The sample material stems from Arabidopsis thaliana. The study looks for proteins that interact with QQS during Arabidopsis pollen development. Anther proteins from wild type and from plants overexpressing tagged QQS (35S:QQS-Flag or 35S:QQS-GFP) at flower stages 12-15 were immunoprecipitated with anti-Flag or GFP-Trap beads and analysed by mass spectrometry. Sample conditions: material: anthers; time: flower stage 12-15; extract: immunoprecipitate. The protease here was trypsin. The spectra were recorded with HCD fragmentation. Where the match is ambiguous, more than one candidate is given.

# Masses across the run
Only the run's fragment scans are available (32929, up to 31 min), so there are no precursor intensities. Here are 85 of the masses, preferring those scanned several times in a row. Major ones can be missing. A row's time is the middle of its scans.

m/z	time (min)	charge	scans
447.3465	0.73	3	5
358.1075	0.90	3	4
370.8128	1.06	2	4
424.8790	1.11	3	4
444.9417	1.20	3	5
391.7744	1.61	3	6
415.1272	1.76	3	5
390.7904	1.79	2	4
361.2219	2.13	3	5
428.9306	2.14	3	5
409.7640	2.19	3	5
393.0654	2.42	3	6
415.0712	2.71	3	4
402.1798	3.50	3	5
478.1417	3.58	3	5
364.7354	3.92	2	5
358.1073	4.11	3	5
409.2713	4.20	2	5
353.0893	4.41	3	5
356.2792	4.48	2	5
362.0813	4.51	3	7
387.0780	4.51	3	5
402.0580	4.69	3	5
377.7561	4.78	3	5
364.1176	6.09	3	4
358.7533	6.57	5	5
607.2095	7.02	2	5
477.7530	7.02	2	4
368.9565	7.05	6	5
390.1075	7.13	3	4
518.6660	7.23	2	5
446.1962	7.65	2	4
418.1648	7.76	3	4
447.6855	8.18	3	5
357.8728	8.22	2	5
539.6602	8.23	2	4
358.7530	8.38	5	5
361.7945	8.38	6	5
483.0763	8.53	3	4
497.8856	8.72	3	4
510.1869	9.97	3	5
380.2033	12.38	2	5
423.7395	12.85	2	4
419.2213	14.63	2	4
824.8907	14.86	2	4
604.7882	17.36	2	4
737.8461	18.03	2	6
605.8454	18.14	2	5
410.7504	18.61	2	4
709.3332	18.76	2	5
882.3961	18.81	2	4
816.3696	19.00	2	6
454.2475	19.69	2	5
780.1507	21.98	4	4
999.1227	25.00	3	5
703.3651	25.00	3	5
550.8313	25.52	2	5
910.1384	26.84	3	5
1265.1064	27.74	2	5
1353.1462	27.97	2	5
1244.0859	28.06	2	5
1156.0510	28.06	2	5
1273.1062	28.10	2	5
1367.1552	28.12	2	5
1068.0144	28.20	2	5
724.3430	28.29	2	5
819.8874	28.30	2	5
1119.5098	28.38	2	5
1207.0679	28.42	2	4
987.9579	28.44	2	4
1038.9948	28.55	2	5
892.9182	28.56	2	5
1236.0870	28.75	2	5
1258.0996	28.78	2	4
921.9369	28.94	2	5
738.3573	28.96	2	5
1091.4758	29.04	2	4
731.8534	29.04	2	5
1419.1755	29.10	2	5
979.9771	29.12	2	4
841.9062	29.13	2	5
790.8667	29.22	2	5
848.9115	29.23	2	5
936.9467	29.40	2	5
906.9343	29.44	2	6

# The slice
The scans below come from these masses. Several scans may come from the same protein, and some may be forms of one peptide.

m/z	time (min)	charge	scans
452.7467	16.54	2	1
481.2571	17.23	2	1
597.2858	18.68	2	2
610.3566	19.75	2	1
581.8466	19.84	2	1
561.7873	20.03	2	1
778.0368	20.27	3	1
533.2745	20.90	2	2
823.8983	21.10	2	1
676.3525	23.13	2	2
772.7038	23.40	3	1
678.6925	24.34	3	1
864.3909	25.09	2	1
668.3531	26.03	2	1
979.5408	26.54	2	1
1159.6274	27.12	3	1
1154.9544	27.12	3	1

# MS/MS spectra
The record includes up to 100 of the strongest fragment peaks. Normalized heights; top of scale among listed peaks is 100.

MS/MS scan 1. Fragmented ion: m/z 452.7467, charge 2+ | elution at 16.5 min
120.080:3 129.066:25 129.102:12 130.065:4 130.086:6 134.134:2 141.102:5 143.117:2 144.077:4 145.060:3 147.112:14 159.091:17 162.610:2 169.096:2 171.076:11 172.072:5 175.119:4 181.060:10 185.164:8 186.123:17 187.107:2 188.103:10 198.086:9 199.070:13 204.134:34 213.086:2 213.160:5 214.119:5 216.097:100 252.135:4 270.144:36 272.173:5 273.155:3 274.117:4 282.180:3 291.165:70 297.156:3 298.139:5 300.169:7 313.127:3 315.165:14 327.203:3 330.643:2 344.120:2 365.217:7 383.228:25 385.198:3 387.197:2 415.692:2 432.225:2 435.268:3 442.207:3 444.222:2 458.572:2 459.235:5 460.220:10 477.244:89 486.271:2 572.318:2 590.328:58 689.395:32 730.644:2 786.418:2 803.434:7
ID: TNVIWSGK
Estimated probability: 99%
Peak annotations: 129.102 (y1-H2O), 130.086 (y1-NH3), 145.060 (int SG), 147.112 (y1), 159.091 (W immonium), 185.164 (int VI-CO), 186.123 (y2-H2O), 187.107 (y2-NH3), 188.103 (a2), 198.086 (b2-H2O), 199.070 (b2-NH3), 204.134 (y2), 213.160 (int VI), 214.119 (int NV), 216.097 (b2), 272.173 (int IW-CO), 273.155 (y3-H2O), 274.117 (int WS), 291.165 (y3), 297.156 (b3-H2O), 298.139 (b3-NH3), 300.169 (int IW), 315.165 (b3), 327.203 (int NVI), 444.222 (int IWSG), 459.235 (y4-H2O), 460.220 (y4-NH3), 477.244 (y4), 486.271 (int VIWS), 572.318 (y5-H2O), 590.328 (y5), 689.395 (y6), 786.418 (y7-NH3), 803.434 (y7)

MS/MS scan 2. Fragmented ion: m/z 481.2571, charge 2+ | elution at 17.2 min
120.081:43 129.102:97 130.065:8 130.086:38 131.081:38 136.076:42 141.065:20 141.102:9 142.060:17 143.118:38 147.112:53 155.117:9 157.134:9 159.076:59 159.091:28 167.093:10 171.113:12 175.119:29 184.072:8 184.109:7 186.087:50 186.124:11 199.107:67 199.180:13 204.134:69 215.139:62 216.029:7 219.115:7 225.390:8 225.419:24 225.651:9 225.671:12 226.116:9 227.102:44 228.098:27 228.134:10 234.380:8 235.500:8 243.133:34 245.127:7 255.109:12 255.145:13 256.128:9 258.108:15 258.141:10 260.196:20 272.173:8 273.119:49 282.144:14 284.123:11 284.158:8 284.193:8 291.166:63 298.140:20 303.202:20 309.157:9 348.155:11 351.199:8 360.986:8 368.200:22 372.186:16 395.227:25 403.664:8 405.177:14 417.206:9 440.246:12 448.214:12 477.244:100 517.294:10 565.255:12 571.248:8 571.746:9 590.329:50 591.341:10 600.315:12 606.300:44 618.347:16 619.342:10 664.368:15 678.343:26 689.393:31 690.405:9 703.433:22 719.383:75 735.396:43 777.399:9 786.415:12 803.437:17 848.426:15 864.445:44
Against scan 1, this peptide measures about 57.02 Da heavier. Recurring here: that scan's y1, y2, y3, y4, y5, y6 and y7. Shifted by that mass: that scan's b2 to 273.119, b3 to 372.186.
ID: [Carbamidomethyl]-TNVIWSGK
Estimated probability: 90%
Peak annotations: 129.102 (y1-H2O), 130.086 (y1-NH3), 131.081 (a1), 147.112 (y1), 159.076 (b1), 159.091 (W immonium), 186.124 (y2-H2O), 204.134 (y2), 245.127 (a2), 255.109 (b2-H2O), 273.119 (b2), 291.166 (y3), 372.186 (b3), 477.244 (y4), 590.329 (y5), 689.393 (y6), 786.415 (y7-NH3), 803.437 (y7)

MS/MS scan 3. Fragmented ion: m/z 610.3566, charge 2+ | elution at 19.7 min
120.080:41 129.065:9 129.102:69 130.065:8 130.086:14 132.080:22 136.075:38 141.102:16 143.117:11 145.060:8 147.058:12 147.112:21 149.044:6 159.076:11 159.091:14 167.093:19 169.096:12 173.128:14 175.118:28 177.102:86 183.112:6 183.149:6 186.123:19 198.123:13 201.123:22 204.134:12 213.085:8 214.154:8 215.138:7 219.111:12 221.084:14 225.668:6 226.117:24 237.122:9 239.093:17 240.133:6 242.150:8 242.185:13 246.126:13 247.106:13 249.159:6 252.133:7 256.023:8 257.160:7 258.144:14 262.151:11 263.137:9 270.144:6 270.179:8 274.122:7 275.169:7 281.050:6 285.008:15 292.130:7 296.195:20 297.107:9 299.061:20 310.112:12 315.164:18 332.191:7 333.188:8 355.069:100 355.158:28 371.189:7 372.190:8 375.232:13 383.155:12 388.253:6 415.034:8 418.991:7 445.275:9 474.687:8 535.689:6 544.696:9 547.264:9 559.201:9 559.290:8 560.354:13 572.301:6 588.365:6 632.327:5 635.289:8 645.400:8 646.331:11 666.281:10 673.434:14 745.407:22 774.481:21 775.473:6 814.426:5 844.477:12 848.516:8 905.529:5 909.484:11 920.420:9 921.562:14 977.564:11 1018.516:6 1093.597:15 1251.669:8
ID: [Carbamidomethyl]-GKEFLSIIQK
Estimated probability: 30%
Other candidates: GKE[Carbamidomethyl]FLSIIQK (confidence 10%)
The site of the modification is ambiguous.
Peak annotations (first sequence): 120.080 (F immonium), 129.102 (y1-H2O), 130.086 (y1-NH3), 147.112 (y1), 226.117 (b2-NH3), 257.160 (y2-H2O), 258.144 (y2-NH3), 275.169 (y2), 355.158 (b3-NH3), 372.190 (b3), 388.253 (y3), 588.365 (y5), 632.327 (b5), 848.516 (y7), 977.564 (y8)

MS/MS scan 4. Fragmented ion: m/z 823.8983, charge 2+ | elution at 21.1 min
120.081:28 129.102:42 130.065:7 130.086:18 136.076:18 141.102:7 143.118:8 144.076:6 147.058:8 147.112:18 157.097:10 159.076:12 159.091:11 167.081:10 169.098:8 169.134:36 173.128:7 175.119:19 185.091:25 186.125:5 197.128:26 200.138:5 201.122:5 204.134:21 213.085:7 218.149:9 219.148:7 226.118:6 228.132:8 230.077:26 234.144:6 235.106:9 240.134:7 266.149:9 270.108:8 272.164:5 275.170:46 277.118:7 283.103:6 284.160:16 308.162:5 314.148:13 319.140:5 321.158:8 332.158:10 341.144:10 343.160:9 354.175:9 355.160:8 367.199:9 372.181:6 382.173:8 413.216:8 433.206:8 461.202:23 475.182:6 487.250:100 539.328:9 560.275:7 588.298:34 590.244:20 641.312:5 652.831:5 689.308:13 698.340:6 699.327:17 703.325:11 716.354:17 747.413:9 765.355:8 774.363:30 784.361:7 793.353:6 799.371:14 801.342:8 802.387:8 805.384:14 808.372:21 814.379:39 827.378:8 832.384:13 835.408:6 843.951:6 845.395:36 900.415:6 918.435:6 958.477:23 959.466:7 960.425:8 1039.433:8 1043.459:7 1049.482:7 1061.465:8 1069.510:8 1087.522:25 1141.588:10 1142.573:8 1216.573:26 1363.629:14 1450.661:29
ID: VPSFEELEQTPD[Carbamidomethyl]AK
Estimated probability: 75%
Peak annotations: 120.081 (F immonium), 129.102 (y1-H2O), 130.086 (y1-NH3), 147.112 (y1), 157.097 (int PS-CO), 167.081 (int PS-H2O), 169.134 (a2), 185.091 (int PS), 197.128 (b2), 200.138 (y2-H2O), 201.122 (y2-NH3), 218.149 (y2), 235.106 (int SF), 266.149 (b3-H2O), 270.108 (int PD[Carbamidomethyl]), 277.118 (int FE), 284.160 (b3), 314.148 (int PSF-H2O), 332.158 (int PSF), 341.144 (int PD[Carbamidomethyl]A), 372.181 (y3-H2O), 413.216 (b4-H2O), 461.202 (int PSFE), 487.250 (y4), 560.275 (b5), 588.298 (y5), 590.244 (int PSFEE), 689.308 (b6), 698.340 (y6-H2O), 699.327 (y6-NH3), 703.325 (int PSFEEL), 716.354 (y6), 765.355 (y13-H2O 2+), 774.363 (y13 2+), 802.387 (b7), 827.378 (y7-H2O), 845.395 (y7), 958.477 (y8), 1069.510 (y9-H2O), 1087.522 (y9), 1216.573 (y10), 1363.629 (y11), 1450.661 (y12)

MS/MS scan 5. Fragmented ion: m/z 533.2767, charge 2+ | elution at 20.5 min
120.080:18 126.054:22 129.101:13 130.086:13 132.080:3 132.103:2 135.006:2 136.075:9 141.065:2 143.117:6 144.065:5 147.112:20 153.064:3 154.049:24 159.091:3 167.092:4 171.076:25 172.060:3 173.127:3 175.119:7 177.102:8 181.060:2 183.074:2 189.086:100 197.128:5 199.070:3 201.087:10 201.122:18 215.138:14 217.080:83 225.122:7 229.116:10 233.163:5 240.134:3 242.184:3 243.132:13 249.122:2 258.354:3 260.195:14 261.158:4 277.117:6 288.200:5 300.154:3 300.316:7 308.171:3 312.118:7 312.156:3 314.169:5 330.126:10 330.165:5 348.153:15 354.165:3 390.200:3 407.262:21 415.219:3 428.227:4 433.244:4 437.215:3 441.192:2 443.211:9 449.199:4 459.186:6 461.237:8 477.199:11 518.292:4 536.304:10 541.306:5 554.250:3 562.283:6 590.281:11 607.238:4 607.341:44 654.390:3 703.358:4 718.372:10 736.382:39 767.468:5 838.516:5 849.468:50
ID: SELEAEFIK
Estimated probability: 99%
Peak annotations: 120.080 (F immonium), 129.101 (y1-H2O), 130.086 (y1-NH3), 147.112 (y1), 183.074 (int EA-H2O), 189.086 (a2), 199.070 (b2-H2O), 201.087 (int EA), 215.138 (int EL-CO), 217.080 (b2), 225.122 (int EL-H2O), 233.163 (int FI-CO), 242.184 (y2-H2O), 243.132 (int EL), 249.122 (int EF-CO), 260.195 (y2), 261.158 (int FI), 277.117 (int EF), 312.118 (int EAE-H2O), 312.156 (b3-H2O), 314.169 (int LEA), 330.126 (int EAE), 330.165 (b3), 348.153 (int AEF), 390.200 (int EFI), 407.262 (y3), 441.192 (b4-H2O), 443.211 (int ELEA), 461.237 (int AEFI), 518.292 (y4-H2O), 536.304 (y4), 607.341 (y5), 718.372 (y6-H2O), 736.382 (y6), 849.468 (y7)

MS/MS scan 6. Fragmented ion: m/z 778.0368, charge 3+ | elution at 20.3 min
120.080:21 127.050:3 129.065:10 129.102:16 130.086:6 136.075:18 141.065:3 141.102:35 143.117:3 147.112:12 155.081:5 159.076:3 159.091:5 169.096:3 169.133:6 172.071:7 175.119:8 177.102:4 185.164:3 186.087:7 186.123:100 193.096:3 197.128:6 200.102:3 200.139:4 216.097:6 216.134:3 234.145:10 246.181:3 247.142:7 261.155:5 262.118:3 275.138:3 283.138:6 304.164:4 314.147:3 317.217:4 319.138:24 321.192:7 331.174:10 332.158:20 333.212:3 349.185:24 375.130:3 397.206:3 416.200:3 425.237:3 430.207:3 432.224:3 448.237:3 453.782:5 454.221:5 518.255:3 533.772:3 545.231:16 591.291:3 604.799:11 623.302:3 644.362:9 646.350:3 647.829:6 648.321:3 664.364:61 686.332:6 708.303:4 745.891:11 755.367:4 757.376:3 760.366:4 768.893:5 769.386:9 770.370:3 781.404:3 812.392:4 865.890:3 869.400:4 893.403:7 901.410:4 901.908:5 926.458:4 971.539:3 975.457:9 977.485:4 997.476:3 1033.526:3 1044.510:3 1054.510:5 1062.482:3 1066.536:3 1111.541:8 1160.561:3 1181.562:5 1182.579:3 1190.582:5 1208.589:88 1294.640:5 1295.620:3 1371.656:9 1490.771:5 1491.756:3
ID: NGFLVADM[Oxidation]SSNFC[Carbamidomethyl]SK[Methyl]PVDVSK
Estimated probability: 85%
Peak annotations: 120.080 (F immonium), 129.102 (y1-H2O), 130.086 (y1-NH3), 147.112 (y1), 172.071 (b2), 216.134 (y2-H2O), 234.145 (y2), 319.138 (b3), 333.212 (y3), 432.224 (b4), 448.237 (y4), 644.362 (y6), 647.829 (y11 2+), 865.890 (y15 2+), 893.403 (b16 2+), 901.410 (y16 2+), 901.908 (y16 2+ 13C), 1033.526 (y9), 1294.640 (y11)

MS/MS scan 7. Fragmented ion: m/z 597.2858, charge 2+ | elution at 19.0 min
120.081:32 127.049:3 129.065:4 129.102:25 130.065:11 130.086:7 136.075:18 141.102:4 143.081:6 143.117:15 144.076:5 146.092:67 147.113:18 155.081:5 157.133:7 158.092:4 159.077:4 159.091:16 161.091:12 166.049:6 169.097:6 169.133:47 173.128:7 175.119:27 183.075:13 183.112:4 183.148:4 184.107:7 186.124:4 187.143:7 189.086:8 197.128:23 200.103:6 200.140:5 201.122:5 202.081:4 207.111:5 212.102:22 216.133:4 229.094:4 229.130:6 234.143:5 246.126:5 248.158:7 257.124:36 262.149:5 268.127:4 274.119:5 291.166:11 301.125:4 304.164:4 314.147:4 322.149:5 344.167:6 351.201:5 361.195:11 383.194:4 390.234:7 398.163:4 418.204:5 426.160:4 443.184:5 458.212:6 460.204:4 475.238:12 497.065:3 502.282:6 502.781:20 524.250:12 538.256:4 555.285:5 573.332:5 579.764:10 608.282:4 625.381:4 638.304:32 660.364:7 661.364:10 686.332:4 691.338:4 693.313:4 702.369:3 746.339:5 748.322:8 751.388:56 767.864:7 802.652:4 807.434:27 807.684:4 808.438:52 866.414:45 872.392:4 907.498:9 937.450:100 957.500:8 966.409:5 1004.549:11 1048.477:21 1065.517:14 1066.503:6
ID: [Carbamidomethyl]-AQADLYNWR
Estimated probability: 85%
Peak annotations: 129.065 (b1), 136.075 (Y immonium), 158.092 (y1-NH3), 159.091 (W immonium), 175.119 (y1), 229.130 (a2), 257.124 (b2), 344.167 (y2-NH3), 361.195 (y2), 426.160 (b4-NH3), 443.184 (b4), 458.212 (y3-NH3), 475.238 (y3), 524.250 (y8-H2O 2+), 538.256 (b5-H2O), 638.304 (y4), 751.388 (y5), 866.414 (y6), 937.450 (y7), 1048.477 (y8-NH3), 1065.517 (y8)

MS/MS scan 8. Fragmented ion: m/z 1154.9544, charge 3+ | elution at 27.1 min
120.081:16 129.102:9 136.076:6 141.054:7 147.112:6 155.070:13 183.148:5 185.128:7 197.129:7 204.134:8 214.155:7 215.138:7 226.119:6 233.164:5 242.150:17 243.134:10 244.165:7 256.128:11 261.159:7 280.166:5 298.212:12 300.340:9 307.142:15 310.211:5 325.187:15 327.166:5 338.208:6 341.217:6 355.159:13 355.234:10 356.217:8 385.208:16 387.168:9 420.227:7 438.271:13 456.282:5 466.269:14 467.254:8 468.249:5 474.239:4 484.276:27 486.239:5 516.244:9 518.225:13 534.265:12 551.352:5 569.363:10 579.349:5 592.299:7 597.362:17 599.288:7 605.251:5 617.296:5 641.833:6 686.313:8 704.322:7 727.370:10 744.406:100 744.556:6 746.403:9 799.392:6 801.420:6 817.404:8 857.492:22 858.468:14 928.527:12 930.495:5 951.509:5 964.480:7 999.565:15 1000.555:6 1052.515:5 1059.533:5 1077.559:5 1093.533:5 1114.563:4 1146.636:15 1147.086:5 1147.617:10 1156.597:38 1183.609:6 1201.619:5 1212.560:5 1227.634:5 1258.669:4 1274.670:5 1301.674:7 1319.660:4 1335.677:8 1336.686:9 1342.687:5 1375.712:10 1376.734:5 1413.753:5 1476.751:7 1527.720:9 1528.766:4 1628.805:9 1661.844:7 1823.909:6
ID: QLLEIPQEYSVLFLQGGATTQFAALPLNLC[Carbamidomethyl]K
Estimated probability: 99%
Peak annotations: 120.081 (F immonium), 129.102 (y1-H2O), 136.076 (Y immonium), 147.112 (y1), 185.128 (int AL), 214.155 (a2), 215.138 (int LE-CO), 226.119 (int PQ), 233.164 (int LF-CO), 242.150 (b2), 243.134 (int LE), 261.159 (int LF), 307.142 (y2), 325.187 (int PLN), 338.208 (b3-NH3), 341.217 (int LNL), 355.159 (int PQE), 355.234 (b3), 356.217 (int LLE), 420.227 (y3), 438.271 (int LPLN), 456.282 (a4), 466.269 (b4-H2O), 467.254 (b4-NH3), 484.276 (b4), 518.225 (int PQEY), 534.265 (y4), 569.363 (a5), 579.349 (b5-H2O), 597.362 (b5), 605.251 (int PQEYS), 704.322 (int PQEYSV), 727.370 (y6-NH3), 744.406 (y6), 857.492 (y7), 928.527 (y8), 951.509 (b8), 999.565 (y9), 1114.563 (b9), 1146.636 (y10), 1183.609 (b10-H2O), 1201.619 (b10), 1274.670 (y11), 1413.753 (b12), 1661.844 (y16)

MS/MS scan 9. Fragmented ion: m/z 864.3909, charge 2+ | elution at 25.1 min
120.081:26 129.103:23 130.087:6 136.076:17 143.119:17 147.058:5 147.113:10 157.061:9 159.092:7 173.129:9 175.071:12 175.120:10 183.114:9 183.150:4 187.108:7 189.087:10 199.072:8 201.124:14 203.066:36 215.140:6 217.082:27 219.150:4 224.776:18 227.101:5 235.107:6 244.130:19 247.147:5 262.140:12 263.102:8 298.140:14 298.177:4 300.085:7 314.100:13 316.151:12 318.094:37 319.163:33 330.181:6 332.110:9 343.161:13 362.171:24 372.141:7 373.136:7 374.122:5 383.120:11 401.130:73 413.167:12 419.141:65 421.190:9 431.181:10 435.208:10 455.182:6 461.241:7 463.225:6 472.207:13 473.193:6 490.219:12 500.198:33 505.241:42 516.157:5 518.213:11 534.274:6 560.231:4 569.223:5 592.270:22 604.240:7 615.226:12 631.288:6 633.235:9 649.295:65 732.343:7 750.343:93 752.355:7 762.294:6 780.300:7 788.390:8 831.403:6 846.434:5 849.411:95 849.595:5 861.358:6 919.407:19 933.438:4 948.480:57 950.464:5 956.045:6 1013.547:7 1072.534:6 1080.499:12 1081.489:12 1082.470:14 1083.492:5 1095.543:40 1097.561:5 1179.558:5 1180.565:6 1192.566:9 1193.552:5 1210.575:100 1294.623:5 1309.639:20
ID: SDDTVDFVVTGSWGDK
Estimated probability: 99%
Peak annotations: 120.081 (F immonium), 129.103 (y1-H2O), 130.087 (y1-NH3), 147.113 (y1), 159.092 (W immonium), 173.129 (int TV-CO), 175.071 (a2), 183.114 (int TV-H2O), 189.087 (int DT-CO), 199.072 (int DT-H2O), 201.124 (int TV), 203.066 (b2), 217.082 (int DT), 219.150 (int FV-CO), 235.107 (int DF-CO), 244.130 (y2-H2O), 247.147 (int FV), 262.140 (y2), 263.102 (int DF), 298.140 (int DTV-H2O), 300.085 (b3-H2O), 314.100 (int DDT-H2O), 316.151 (int DTV), 318.094 (b3), 319.163 (y3), 332.110 (int DDT), 362.171 (int VDF), 401.130 (b4-H2O), 419.141 (b4), 431.181 (int DDTV), 461.241 (int VDFV), 490.219 (a5), 500.198 (b5-H2O), 505.241 (y4), 518.213 (b5), 592.270 (y5), 615.226 (b6-H2O), 631.288 (y6-H2O), 633.235 (b6), 649.295 (y6), 750.343 (y7), 762.294 (b7-H2O), 780.300 (b7), 831.403 (y8-H2O), 849.411 (y8), 861.358 (b8-H2O), 948.480 (y9), 1095.543 (y10), 1192.566 (y11-H2O), 1193.552 (y11-NH3), 1210.575 (y11), 1309.639 (y12)

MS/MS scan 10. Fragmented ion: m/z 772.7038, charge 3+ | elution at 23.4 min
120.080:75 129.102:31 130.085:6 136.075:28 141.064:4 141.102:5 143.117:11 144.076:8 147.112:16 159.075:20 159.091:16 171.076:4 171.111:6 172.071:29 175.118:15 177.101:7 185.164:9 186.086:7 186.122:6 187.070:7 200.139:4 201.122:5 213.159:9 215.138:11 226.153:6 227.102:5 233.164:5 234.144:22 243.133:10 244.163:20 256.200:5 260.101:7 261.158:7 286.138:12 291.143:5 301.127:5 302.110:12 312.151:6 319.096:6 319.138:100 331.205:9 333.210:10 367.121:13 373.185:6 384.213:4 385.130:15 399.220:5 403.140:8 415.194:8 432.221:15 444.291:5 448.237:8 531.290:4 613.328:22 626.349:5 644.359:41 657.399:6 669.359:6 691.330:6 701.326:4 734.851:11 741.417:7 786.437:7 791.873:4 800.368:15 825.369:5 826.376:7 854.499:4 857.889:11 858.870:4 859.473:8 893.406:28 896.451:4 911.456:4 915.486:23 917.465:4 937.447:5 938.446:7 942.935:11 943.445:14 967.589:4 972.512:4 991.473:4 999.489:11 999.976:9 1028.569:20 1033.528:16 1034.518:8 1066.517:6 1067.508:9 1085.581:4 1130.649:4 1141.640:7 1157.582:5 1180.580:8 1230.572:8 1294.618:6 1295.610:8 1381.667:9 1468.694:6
Relative to scan 6, this peptide measures about 16.00 Da lighter. The peaks in common include scan 6's b4, y1, y2, y3, y4, y6, y9 and y11. Shifted by that mass, divided by the ion's charge: scan 6's y15 2+ to 857.889, y16 2+ to 893.406.
ID: NGFLVADMSSNFC[Propionamide]SKPVDVSK
Estimated probability: 90%
Peak annotations: 120.080 (F immonium), 129.102 (y1-H2O), 130.085 (y1-NH3), 143.117 (int VA-CO), 144.076 (a2), 147.112 (y1), 159.075 (int AD-CO), 171.111 (int VA), 172.071 (b2), 185.164 (int LV-CO), 187.070 (int AD), 213.159 (int LV), 226.153 (int KP), 233.164 (int FL-CO), 234.144 (y2), 261.158 (int FL), 286.138 (int VAD), 291.143 (a3), 301.127 (b3-H2O), 302.110 (b3-NH3), 312.151 (int PVD), 319.138 (b3), 333.210 (y3), 399.220 (int LVAD), 415.194 (b4-NH3), 432.221 (b4), 448.237 (y4), 531.290 (b5), 626.349 (y6-H2O), 644.359 (y6), 691.330 (y12 2+), 734.851 (y13 2+), 791.873 (y14-NH3 2+), 800.368 (y14 2+), 857.889 (y15 2+), 859.473 (y8), 893.406 (y16 2+), 942.935 (y17 2+), 943.445 (y17 2+ 13C), 999.489 (y18 2+), 1033.528 (y9), 1180.580 (y10), 1294.618 (y11), 1381.667 (y12), 1468.694 (y13)

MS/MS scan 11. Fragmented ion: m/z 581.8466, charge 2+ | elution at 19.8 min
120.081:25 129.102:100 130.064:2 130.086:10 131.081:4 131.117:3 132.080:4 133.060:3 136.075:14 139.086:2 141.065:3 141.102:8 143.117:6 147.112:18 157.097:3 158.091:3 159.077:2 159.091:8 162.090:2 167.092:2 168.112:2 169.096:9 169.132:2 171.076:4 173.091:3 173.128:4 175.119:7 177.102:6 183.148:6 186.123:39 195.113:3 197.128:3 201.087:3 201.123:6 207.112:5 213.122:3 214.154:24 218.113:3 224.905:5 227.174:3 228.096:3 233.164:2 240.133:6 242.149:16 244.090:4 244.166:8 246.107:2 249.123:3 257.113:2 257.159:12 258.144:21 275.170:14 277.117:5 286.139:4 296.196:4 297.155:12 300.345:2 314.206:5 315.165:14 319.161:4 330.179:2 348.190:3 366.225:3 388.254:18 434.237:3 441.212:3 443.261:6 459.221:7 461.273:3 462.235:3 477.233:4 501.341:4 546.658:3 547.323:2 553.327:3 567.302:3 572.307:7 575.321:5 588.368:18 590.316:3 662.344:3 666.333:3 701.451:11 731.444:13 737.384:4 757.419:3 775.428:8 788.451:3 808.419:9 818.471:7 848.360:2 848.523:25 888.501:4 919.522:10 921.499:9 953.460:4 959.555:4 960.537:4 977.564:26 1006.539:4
ID: GKEFLSIIQK
Estimated probability: 99%
Peak annotations: 120.081 (F immonium), 129.102 (y1-H2O), 130.086 (y1-NH3), 147.112 (y1), 168.112 (b2-H2O), 169.096 (b2-NH3), 186.123 (b2), 257.159 (y2-H2O), 258.144 (y2-NH3), 275.170 (y2), 296.196 (int LSI-H2O), 297.155 (b3-H2O), 314.206 (int LSI), 315.165 (b3), 330.179 (int FLS-H2O), 348.190 (int FLS), 388.254 (y3), 434.237 (a4), 461.273 (int FLSI), 462.235 (b4), 477.233 (int EFLS), 501.341 (y4), 547.323 (a5), 553.327 (y9 2+), 575.321 (b5), 588.368 (y5), 662.344 (b6), 701.451 (y6), 757.419 (b7-H2O), 775.428 (b7), 848.523 (y7), 959.555 (y8-H2O), 960.537 (y8-NH3), 977.564 (y8)

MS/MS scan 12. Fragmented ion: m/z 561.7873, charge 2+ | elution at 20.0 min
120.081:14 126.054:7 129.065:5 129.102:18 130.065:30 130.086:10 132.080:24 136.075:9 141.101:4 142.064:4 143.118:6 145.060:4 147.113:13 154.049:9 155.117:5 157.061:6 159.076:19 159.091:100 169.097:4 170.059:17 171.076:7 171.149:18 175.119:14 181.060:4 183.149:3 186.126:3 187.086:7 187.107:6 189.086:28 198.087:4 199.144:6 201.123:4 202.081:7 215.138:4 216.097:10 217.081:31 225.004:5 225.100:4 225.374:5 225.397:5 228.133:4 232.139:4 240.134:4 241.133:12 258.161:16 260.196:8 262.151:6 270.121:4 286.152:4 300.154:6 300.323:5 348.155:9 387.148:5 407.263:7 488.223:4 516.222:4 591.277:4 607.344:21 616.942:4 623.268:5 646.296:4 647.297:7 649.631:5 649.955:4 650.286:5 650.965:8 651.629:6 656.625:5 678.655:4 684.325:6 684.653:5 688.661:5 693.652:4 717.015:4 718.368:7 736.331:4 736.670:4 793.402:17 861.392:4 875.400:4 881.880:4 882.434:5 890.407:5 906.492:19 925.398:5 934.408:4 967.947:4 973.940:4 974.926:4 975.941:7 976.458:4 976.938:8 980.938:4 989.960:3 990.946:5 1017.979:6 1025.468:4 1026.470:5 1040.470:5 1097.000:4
Against scan 5, the neutral mass is about 57.02 Da heavier. Shared peaks include that scan's b2, y1, y2, y3 and y5. Moved by the same mass: scan 5's y6 to 793.402, y7 to 906.492.
ID: SELE[Carbamidomethyl]AEFIK
Estimated probability: 90%
Peak annotations: 120.081 (F immonium), 129.102 (y1-H2O), 130.086 (y1-NH3), 147.113 (y1), 189.086 (a2), 217.081 (b2), 260.196 (y2), 348.155 (int AEF), 387.148 (int E[Carbamidomethyl]AE), 407.263 (y3), 516.222 (b4), 607.344 (y5), 793.402 (y6), 906.492 (y7), 976.458 (b8)

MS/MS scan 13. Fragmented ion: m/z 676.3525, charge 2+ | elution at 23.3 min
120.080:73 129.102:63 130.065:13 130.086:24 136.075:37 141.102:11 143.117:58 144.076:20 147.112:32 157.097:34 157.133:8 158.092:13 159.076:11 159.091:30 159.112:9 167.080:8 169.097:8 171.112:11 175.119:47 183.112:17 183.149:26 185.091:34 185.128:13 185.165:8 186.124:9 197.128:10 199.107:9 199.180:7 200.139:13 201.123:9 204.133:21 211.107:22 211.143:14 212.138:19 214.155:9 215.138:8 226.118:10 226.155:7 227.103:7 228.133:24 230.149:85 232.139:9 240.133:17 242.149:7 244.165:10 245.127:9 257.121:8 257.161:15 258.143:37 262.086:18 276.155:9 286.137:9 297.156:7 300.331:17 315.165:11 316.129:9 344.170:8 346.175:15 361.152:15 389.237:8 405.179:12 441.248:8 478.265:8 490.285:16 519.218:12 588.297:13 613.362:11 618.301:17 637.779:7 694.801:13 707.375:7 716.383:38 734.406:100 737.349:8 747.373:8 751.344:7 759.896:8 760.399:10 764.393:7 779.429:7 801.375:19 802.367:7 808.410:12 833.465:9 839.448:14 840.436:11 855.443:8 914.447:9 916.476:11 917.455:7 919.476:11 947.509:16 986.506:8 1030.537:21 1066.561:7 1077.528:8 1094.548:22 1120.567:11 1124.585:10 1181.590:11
ID: [Carbamidomethyl]-SLM[Oxidation]NVPFTLEK
Estimated probability: 70%
Peak annotations: 120.080 (F immonium), 129.102 (y1-H2O), 130.086 (y1-NH3), 147.112 (y1), 230.149 (a2), 240.133 (b2-H2O), 258.143 (b2), 276.155 (y2), 346.175 (int PFT), 361.152 (int M[Oxidation]NV), 389.237 (y3), 405.179 (b3), 490.285 (y4), 519.218 (b4), 588.297 (int PFTLE), 734.406 (y6), 833.465 (y7), 947.509 (y8), 1077.528 (y9-NH3), 1094.548 (y9)

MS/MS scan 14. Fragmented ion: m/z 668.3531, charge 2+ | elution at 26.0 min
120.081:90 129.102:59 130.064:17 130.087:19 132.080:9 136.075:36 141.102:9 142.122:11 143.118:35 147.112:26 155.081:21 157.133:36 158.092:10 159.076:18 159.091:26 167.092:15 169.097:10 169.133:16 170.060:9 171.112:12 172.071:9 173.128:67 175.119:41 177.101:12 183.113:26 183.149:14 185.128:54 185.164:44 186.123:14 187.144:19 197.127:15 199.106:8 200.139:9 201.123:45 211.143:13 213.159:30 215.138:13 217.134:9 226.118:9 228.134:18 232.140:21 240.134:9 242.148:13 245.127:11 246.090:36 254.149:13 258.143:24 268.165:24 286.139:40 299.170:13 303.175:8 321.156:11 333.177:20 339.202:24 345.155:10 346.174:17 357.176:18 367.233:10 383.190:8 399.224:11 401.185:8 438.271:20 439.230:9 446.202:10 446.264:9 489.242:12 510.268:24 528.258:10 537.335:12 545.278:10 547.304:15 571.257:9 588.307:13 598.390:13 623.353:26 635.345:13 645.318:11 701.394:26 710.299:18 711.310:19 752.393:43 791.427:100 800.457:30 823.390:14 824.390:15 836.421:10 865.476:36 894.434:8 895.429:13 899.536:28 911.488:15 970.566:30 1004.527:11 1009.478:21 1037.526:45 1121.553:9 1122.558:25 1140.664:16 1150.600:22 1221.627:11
ID: SLMNVPFTLE[Carbamidomethyl]K
Estimated probability: 90%
Peak annotations: 120.081 (F immonium), 129.102 (y1-H2O), 130.087 (y1-NH3), 147.112 (y1), 173.128 (a2), 183.113 (b2-H2O), 201.123 (b2), 333.177 (y2), 346.174 (int PFT), 446.202 (b4), 446.264 (y3), 528.258 (b5-NH3), 545.278 (b5), 547.304 (y4), 791.427 (y6), 1004.527 (y8)

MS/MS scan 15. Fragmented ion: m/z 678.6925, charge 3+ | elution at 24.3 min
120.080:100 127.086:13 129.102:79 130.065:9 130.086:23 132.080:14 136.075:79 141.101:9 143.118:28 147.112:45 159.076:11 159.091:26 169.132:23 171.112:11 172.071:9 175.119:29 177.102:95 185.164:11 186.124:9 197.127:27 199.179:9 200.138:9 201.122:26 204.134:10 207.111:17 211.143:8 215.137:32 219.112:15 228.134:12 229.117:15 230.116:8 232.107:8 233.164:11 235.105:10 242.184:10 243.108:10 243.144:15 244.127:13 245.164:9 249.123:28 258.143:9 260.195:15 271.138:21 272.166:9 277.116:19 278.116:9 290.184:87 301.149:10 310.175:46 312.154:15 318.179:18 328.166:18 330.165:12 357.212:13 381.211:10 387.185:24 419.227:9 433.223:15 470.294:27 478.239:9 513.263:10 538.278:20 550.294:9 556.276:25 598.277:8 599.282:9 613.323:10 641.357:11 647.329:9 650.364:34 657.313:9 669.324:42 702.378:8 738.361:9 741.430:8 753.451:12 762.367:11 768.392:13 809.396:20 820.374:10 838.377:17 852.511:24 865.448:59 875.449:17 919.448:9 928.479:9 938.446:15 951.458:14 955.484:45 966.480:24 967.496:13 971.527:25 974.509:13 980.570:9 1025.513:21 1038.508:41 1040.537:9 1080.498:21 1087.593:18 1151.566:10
ID: KDLIGNAQDITPVMLDYK
Estimated probability: 99%
Peak annotations: 129.102 (y1-H2O), 130.086 (y1-NH3), 136.075 (Y immonium), 147.112 (y1), 243.108 (int GNA), 244.127 (b2), 310.175 (y2), 312.154 (int DIT-H2O), 328.166 (int PVM), 330.165 (int DIT), 357.212 (b3), 433.223 (y7 2+), 470.294 (b4), 478.239 (b9 2+), 538.278 (y4), 556.276 (int PVMLD), 641.357 (b6), 669.324 (y5), 768.392 (y6), 865.448 (y7), 938.446 (b9-NH3), 955.484 (b9), 966.480 (y8)

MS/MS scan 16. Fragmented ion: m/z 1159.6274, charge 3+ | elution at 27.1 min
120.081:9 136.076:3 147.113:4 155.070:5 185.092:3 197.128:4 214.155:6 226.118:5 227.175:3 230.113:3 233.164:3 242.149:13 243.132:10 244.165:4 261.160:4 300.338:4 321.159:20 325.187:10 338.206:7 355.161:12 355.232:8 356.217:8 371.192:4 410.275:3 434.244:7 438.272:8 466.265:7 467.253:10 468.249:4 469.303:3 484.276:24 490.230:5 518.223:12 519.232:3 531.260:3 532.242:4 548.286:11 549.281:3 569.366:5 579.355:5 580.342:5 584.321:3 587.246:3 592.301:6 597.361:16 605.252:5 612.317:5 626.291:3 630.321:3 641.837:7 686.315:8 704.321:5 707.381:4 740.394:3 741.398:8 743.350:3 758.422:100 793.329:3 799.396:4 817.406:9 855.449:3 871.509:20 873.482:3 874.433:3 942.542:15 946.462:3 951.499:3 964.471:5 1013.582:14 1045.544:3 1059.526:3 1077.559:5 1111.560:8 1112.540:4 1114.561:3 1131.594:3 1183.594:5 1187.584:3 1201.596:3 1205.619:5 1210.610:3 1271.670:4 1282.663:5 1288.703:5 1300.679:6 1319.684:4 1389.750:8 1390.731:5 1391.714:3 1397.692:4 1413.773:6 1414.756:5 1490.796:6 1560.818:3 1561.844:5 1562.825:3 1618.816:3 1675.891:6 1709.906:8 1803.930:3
Compared with scan 8, the neutral mass is about 14.02 Da heavier. Recurring here: that scan's b3, b4, b5, b8, b9, b10, b12 and y1. Shifted by that mass: that scan's y2 to 321.159, y3 to 434.244, y4 to 548.286, y6 to 758.422, y7 to 871.509.
ID: QLLEIPQEYSVLFLQGGATTQFAALPLNLC[Propionamide]K
Estimated probability: 90%
Peak annotations: 120.081 (F immonium), 136.076 (Y immonium), 147.113 (y1), 214.155 (a2), 226.118 (int PQ), 227.175 (int LL), 230.113 (int TQ), 233.164 (int LF-CO), 242.149 (b2), 243.132 (int LE), 261.160 (int LF), 321.159 (y2), 325.187 (int PLN), 338.206 (b3-NH3), 355.161 (int PQE), 355.232 (b3), 356.217 (int LLE), 434.244 (y3), 438.272 (int LPLN), 466.265 (b4-H2O), 467.253 (b4-NH3), 469.303 (int LLEI), 484.276 (b4), 518.223 (int PQEY), 531.260 (y4-NH3), 548.286 (y4), 569.366 (a5), 579.355 (b5-H2O), 580.342 (b5-NH3), 597.361 (b5), 605.252 (int PQEYS), 612.317 (int PLNLC[Propionamide]), 704.321 (int PQEYSV), 741.398 (y6-NH3), 758.422 (y6), 871.509 (y7), 942.542 (y8), 951.499 (b8), 1013.582 (y9), 1114.561 (b9), 1183.594 (b10-H2O), 1201.596 (b10), 1271.670 (y11-NH3), 1282.663 (b11-H2O), 1288.703 (y11), 1300.679 (b11), 1319.684 (y24-NH3 2+), 1389.750 (y12), 1413.773 (b12), 1490.796 (y13), 1560.818 (b13), 1561.844 (y14), 1675.891 (y16), 1803.930 (y17)

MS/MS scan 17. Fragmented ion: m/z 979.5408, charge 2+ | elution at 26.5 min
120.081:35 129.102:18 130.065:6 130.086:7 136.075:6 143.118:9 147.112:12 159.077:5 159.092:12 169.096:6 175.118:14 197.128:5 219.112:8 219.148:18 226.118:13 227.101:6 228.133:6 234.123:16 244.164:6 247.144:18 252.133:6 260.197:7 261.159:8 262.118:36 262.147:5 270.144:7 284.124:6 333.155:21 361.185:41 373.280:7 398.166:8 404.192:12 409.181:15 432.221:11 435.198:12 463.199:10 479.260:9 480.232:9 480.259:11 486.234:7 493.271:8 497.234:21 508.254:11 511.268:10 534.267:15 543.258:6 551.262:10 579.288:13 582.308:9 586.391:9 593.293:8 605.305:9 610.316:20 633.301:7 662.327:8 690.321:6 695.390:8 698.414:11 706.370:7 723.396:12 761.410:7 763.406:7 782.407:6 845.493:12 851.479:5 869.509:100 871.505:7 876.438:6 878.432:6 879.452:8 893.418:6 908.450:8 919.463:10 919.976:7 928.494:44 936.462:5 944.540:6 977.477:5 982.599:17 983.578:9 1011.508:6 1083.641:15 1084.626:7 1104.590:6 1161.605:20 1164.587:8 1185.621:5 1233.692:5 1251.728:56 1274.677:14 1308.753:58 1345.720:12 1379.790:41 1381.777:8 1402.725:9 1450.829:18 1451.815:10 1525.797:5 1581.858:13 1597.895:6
ID: VFNFAAGPATLPE[Carbamidomethyl]NVLLK
Estimated probability: 75%
Peak annotations: 120.081 (F immonium), 129.102 (y1-H2O), 130.086 (y1-NH3), 147.112 (y1), 219.148 (a2), 226.118 (int AGP), 247.144 (b2), 252.133 (int PAT-H2O), 260.197 (y2), 270.144 (int PAT), 333.155 (int NFA), 361.185 (b3), 373.280 (y3), 398.166 (int PE[Carbamidomethyl]N), 404.192 (int NFAA), 480.259 (a4), 497.234 (int PE[Carbamidomethyl]NV), 508.254 (b4), 579.288 (b5), 586.391 (y5), 610.316 (int PE[Carbamidomethyl]NVL), 633.301 (b6-NH3), 690.321 (b7-NH3), 869.509 (y7), 982.599 (y8), 1083.641 (y9), 1251.728 (y11), 1308.753 (y12), 1379.790 (y13), 1450.829 (y14), 1597.895 (y15)

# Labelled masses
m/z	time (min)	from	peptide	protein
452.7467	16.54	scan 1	TNVIWSGK	PSAT1
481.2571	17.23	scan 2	[Carbamidomethyl]-TNVIWSGK	PSAT1
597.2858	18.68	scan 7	[Carbamidomethyl]-AQADLYNWR	PSAT1
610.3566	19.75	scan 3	[Carbamidomethyl]-GKEFLSIIQK (only a guess)	PSAT1 (or a close relative), if the peptide is right
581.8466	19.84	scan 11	GKEFLSIIQK	PSAT1 (or a close relative)
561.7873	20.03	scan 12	SELE[Carbamidomethyl]AEFIK	PSAT1 (or a close relative)
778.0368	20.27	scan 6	NGFLVADM[Oxidation]SSNFC[Carbamidomethyl]SK[Methyl]PVDVSK	PSAT1
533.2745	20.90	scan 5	SELEAEFIK	PSAT1 (or a close relative)
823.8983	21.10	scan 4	VPSFEELEQTPD[Carbamidomethyl]AK (uncertain)	PSAT1, if the peptide is right
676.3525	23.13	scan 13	[Carbamidomethyl]-SLM[Oxidation]NVPFTLEK (uncertain)	PSAT1 (or a close relative), if the peptide is right
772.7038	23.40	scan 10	NGFLVADMSSNFC[Propionamide]SKPVDVSK	PSAT1
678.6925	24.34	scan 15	KDLIGNAQDITPVMLDYK	PSAT1
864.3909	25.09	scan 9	SDDTVDFVVTGSWGDK	PSAT1
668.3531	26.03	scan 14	SLMNVPFTLE[Carbamidomethyl]K	PSAT1 (or a close relative)
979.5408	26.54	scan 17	VFNFAAGPATLPE[Carbamidomethyl]NVLLK (uncertain)	PSAT1, if the peptide is right
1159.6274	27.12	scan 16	QLLEIPQEYSVLFLQGGATTQFAALPLNLC[Propionamide]K	PSAT1
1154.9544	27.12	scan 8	QLLEIPQEYSVLFLQGGATTQFAALPLNLC[Carbamidomethyl]K	PSAT1

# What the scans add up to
- Scans 1, 2, 5, 6, 7, 8, 9, 10, 11, 12, 14, 15 and 16: 9 peptides of Phosphoserine aminotransferase 1, chloroplastic (PSAT1, Q96255). These scans cover residues 91-99, 112-121, 128-174, 185-192, 235-255, 279-296 and 364-383 of its 430 residues. 3 of the peptides could also come from a close relative. Scans 3, 4, 13 and 17 may belong here too.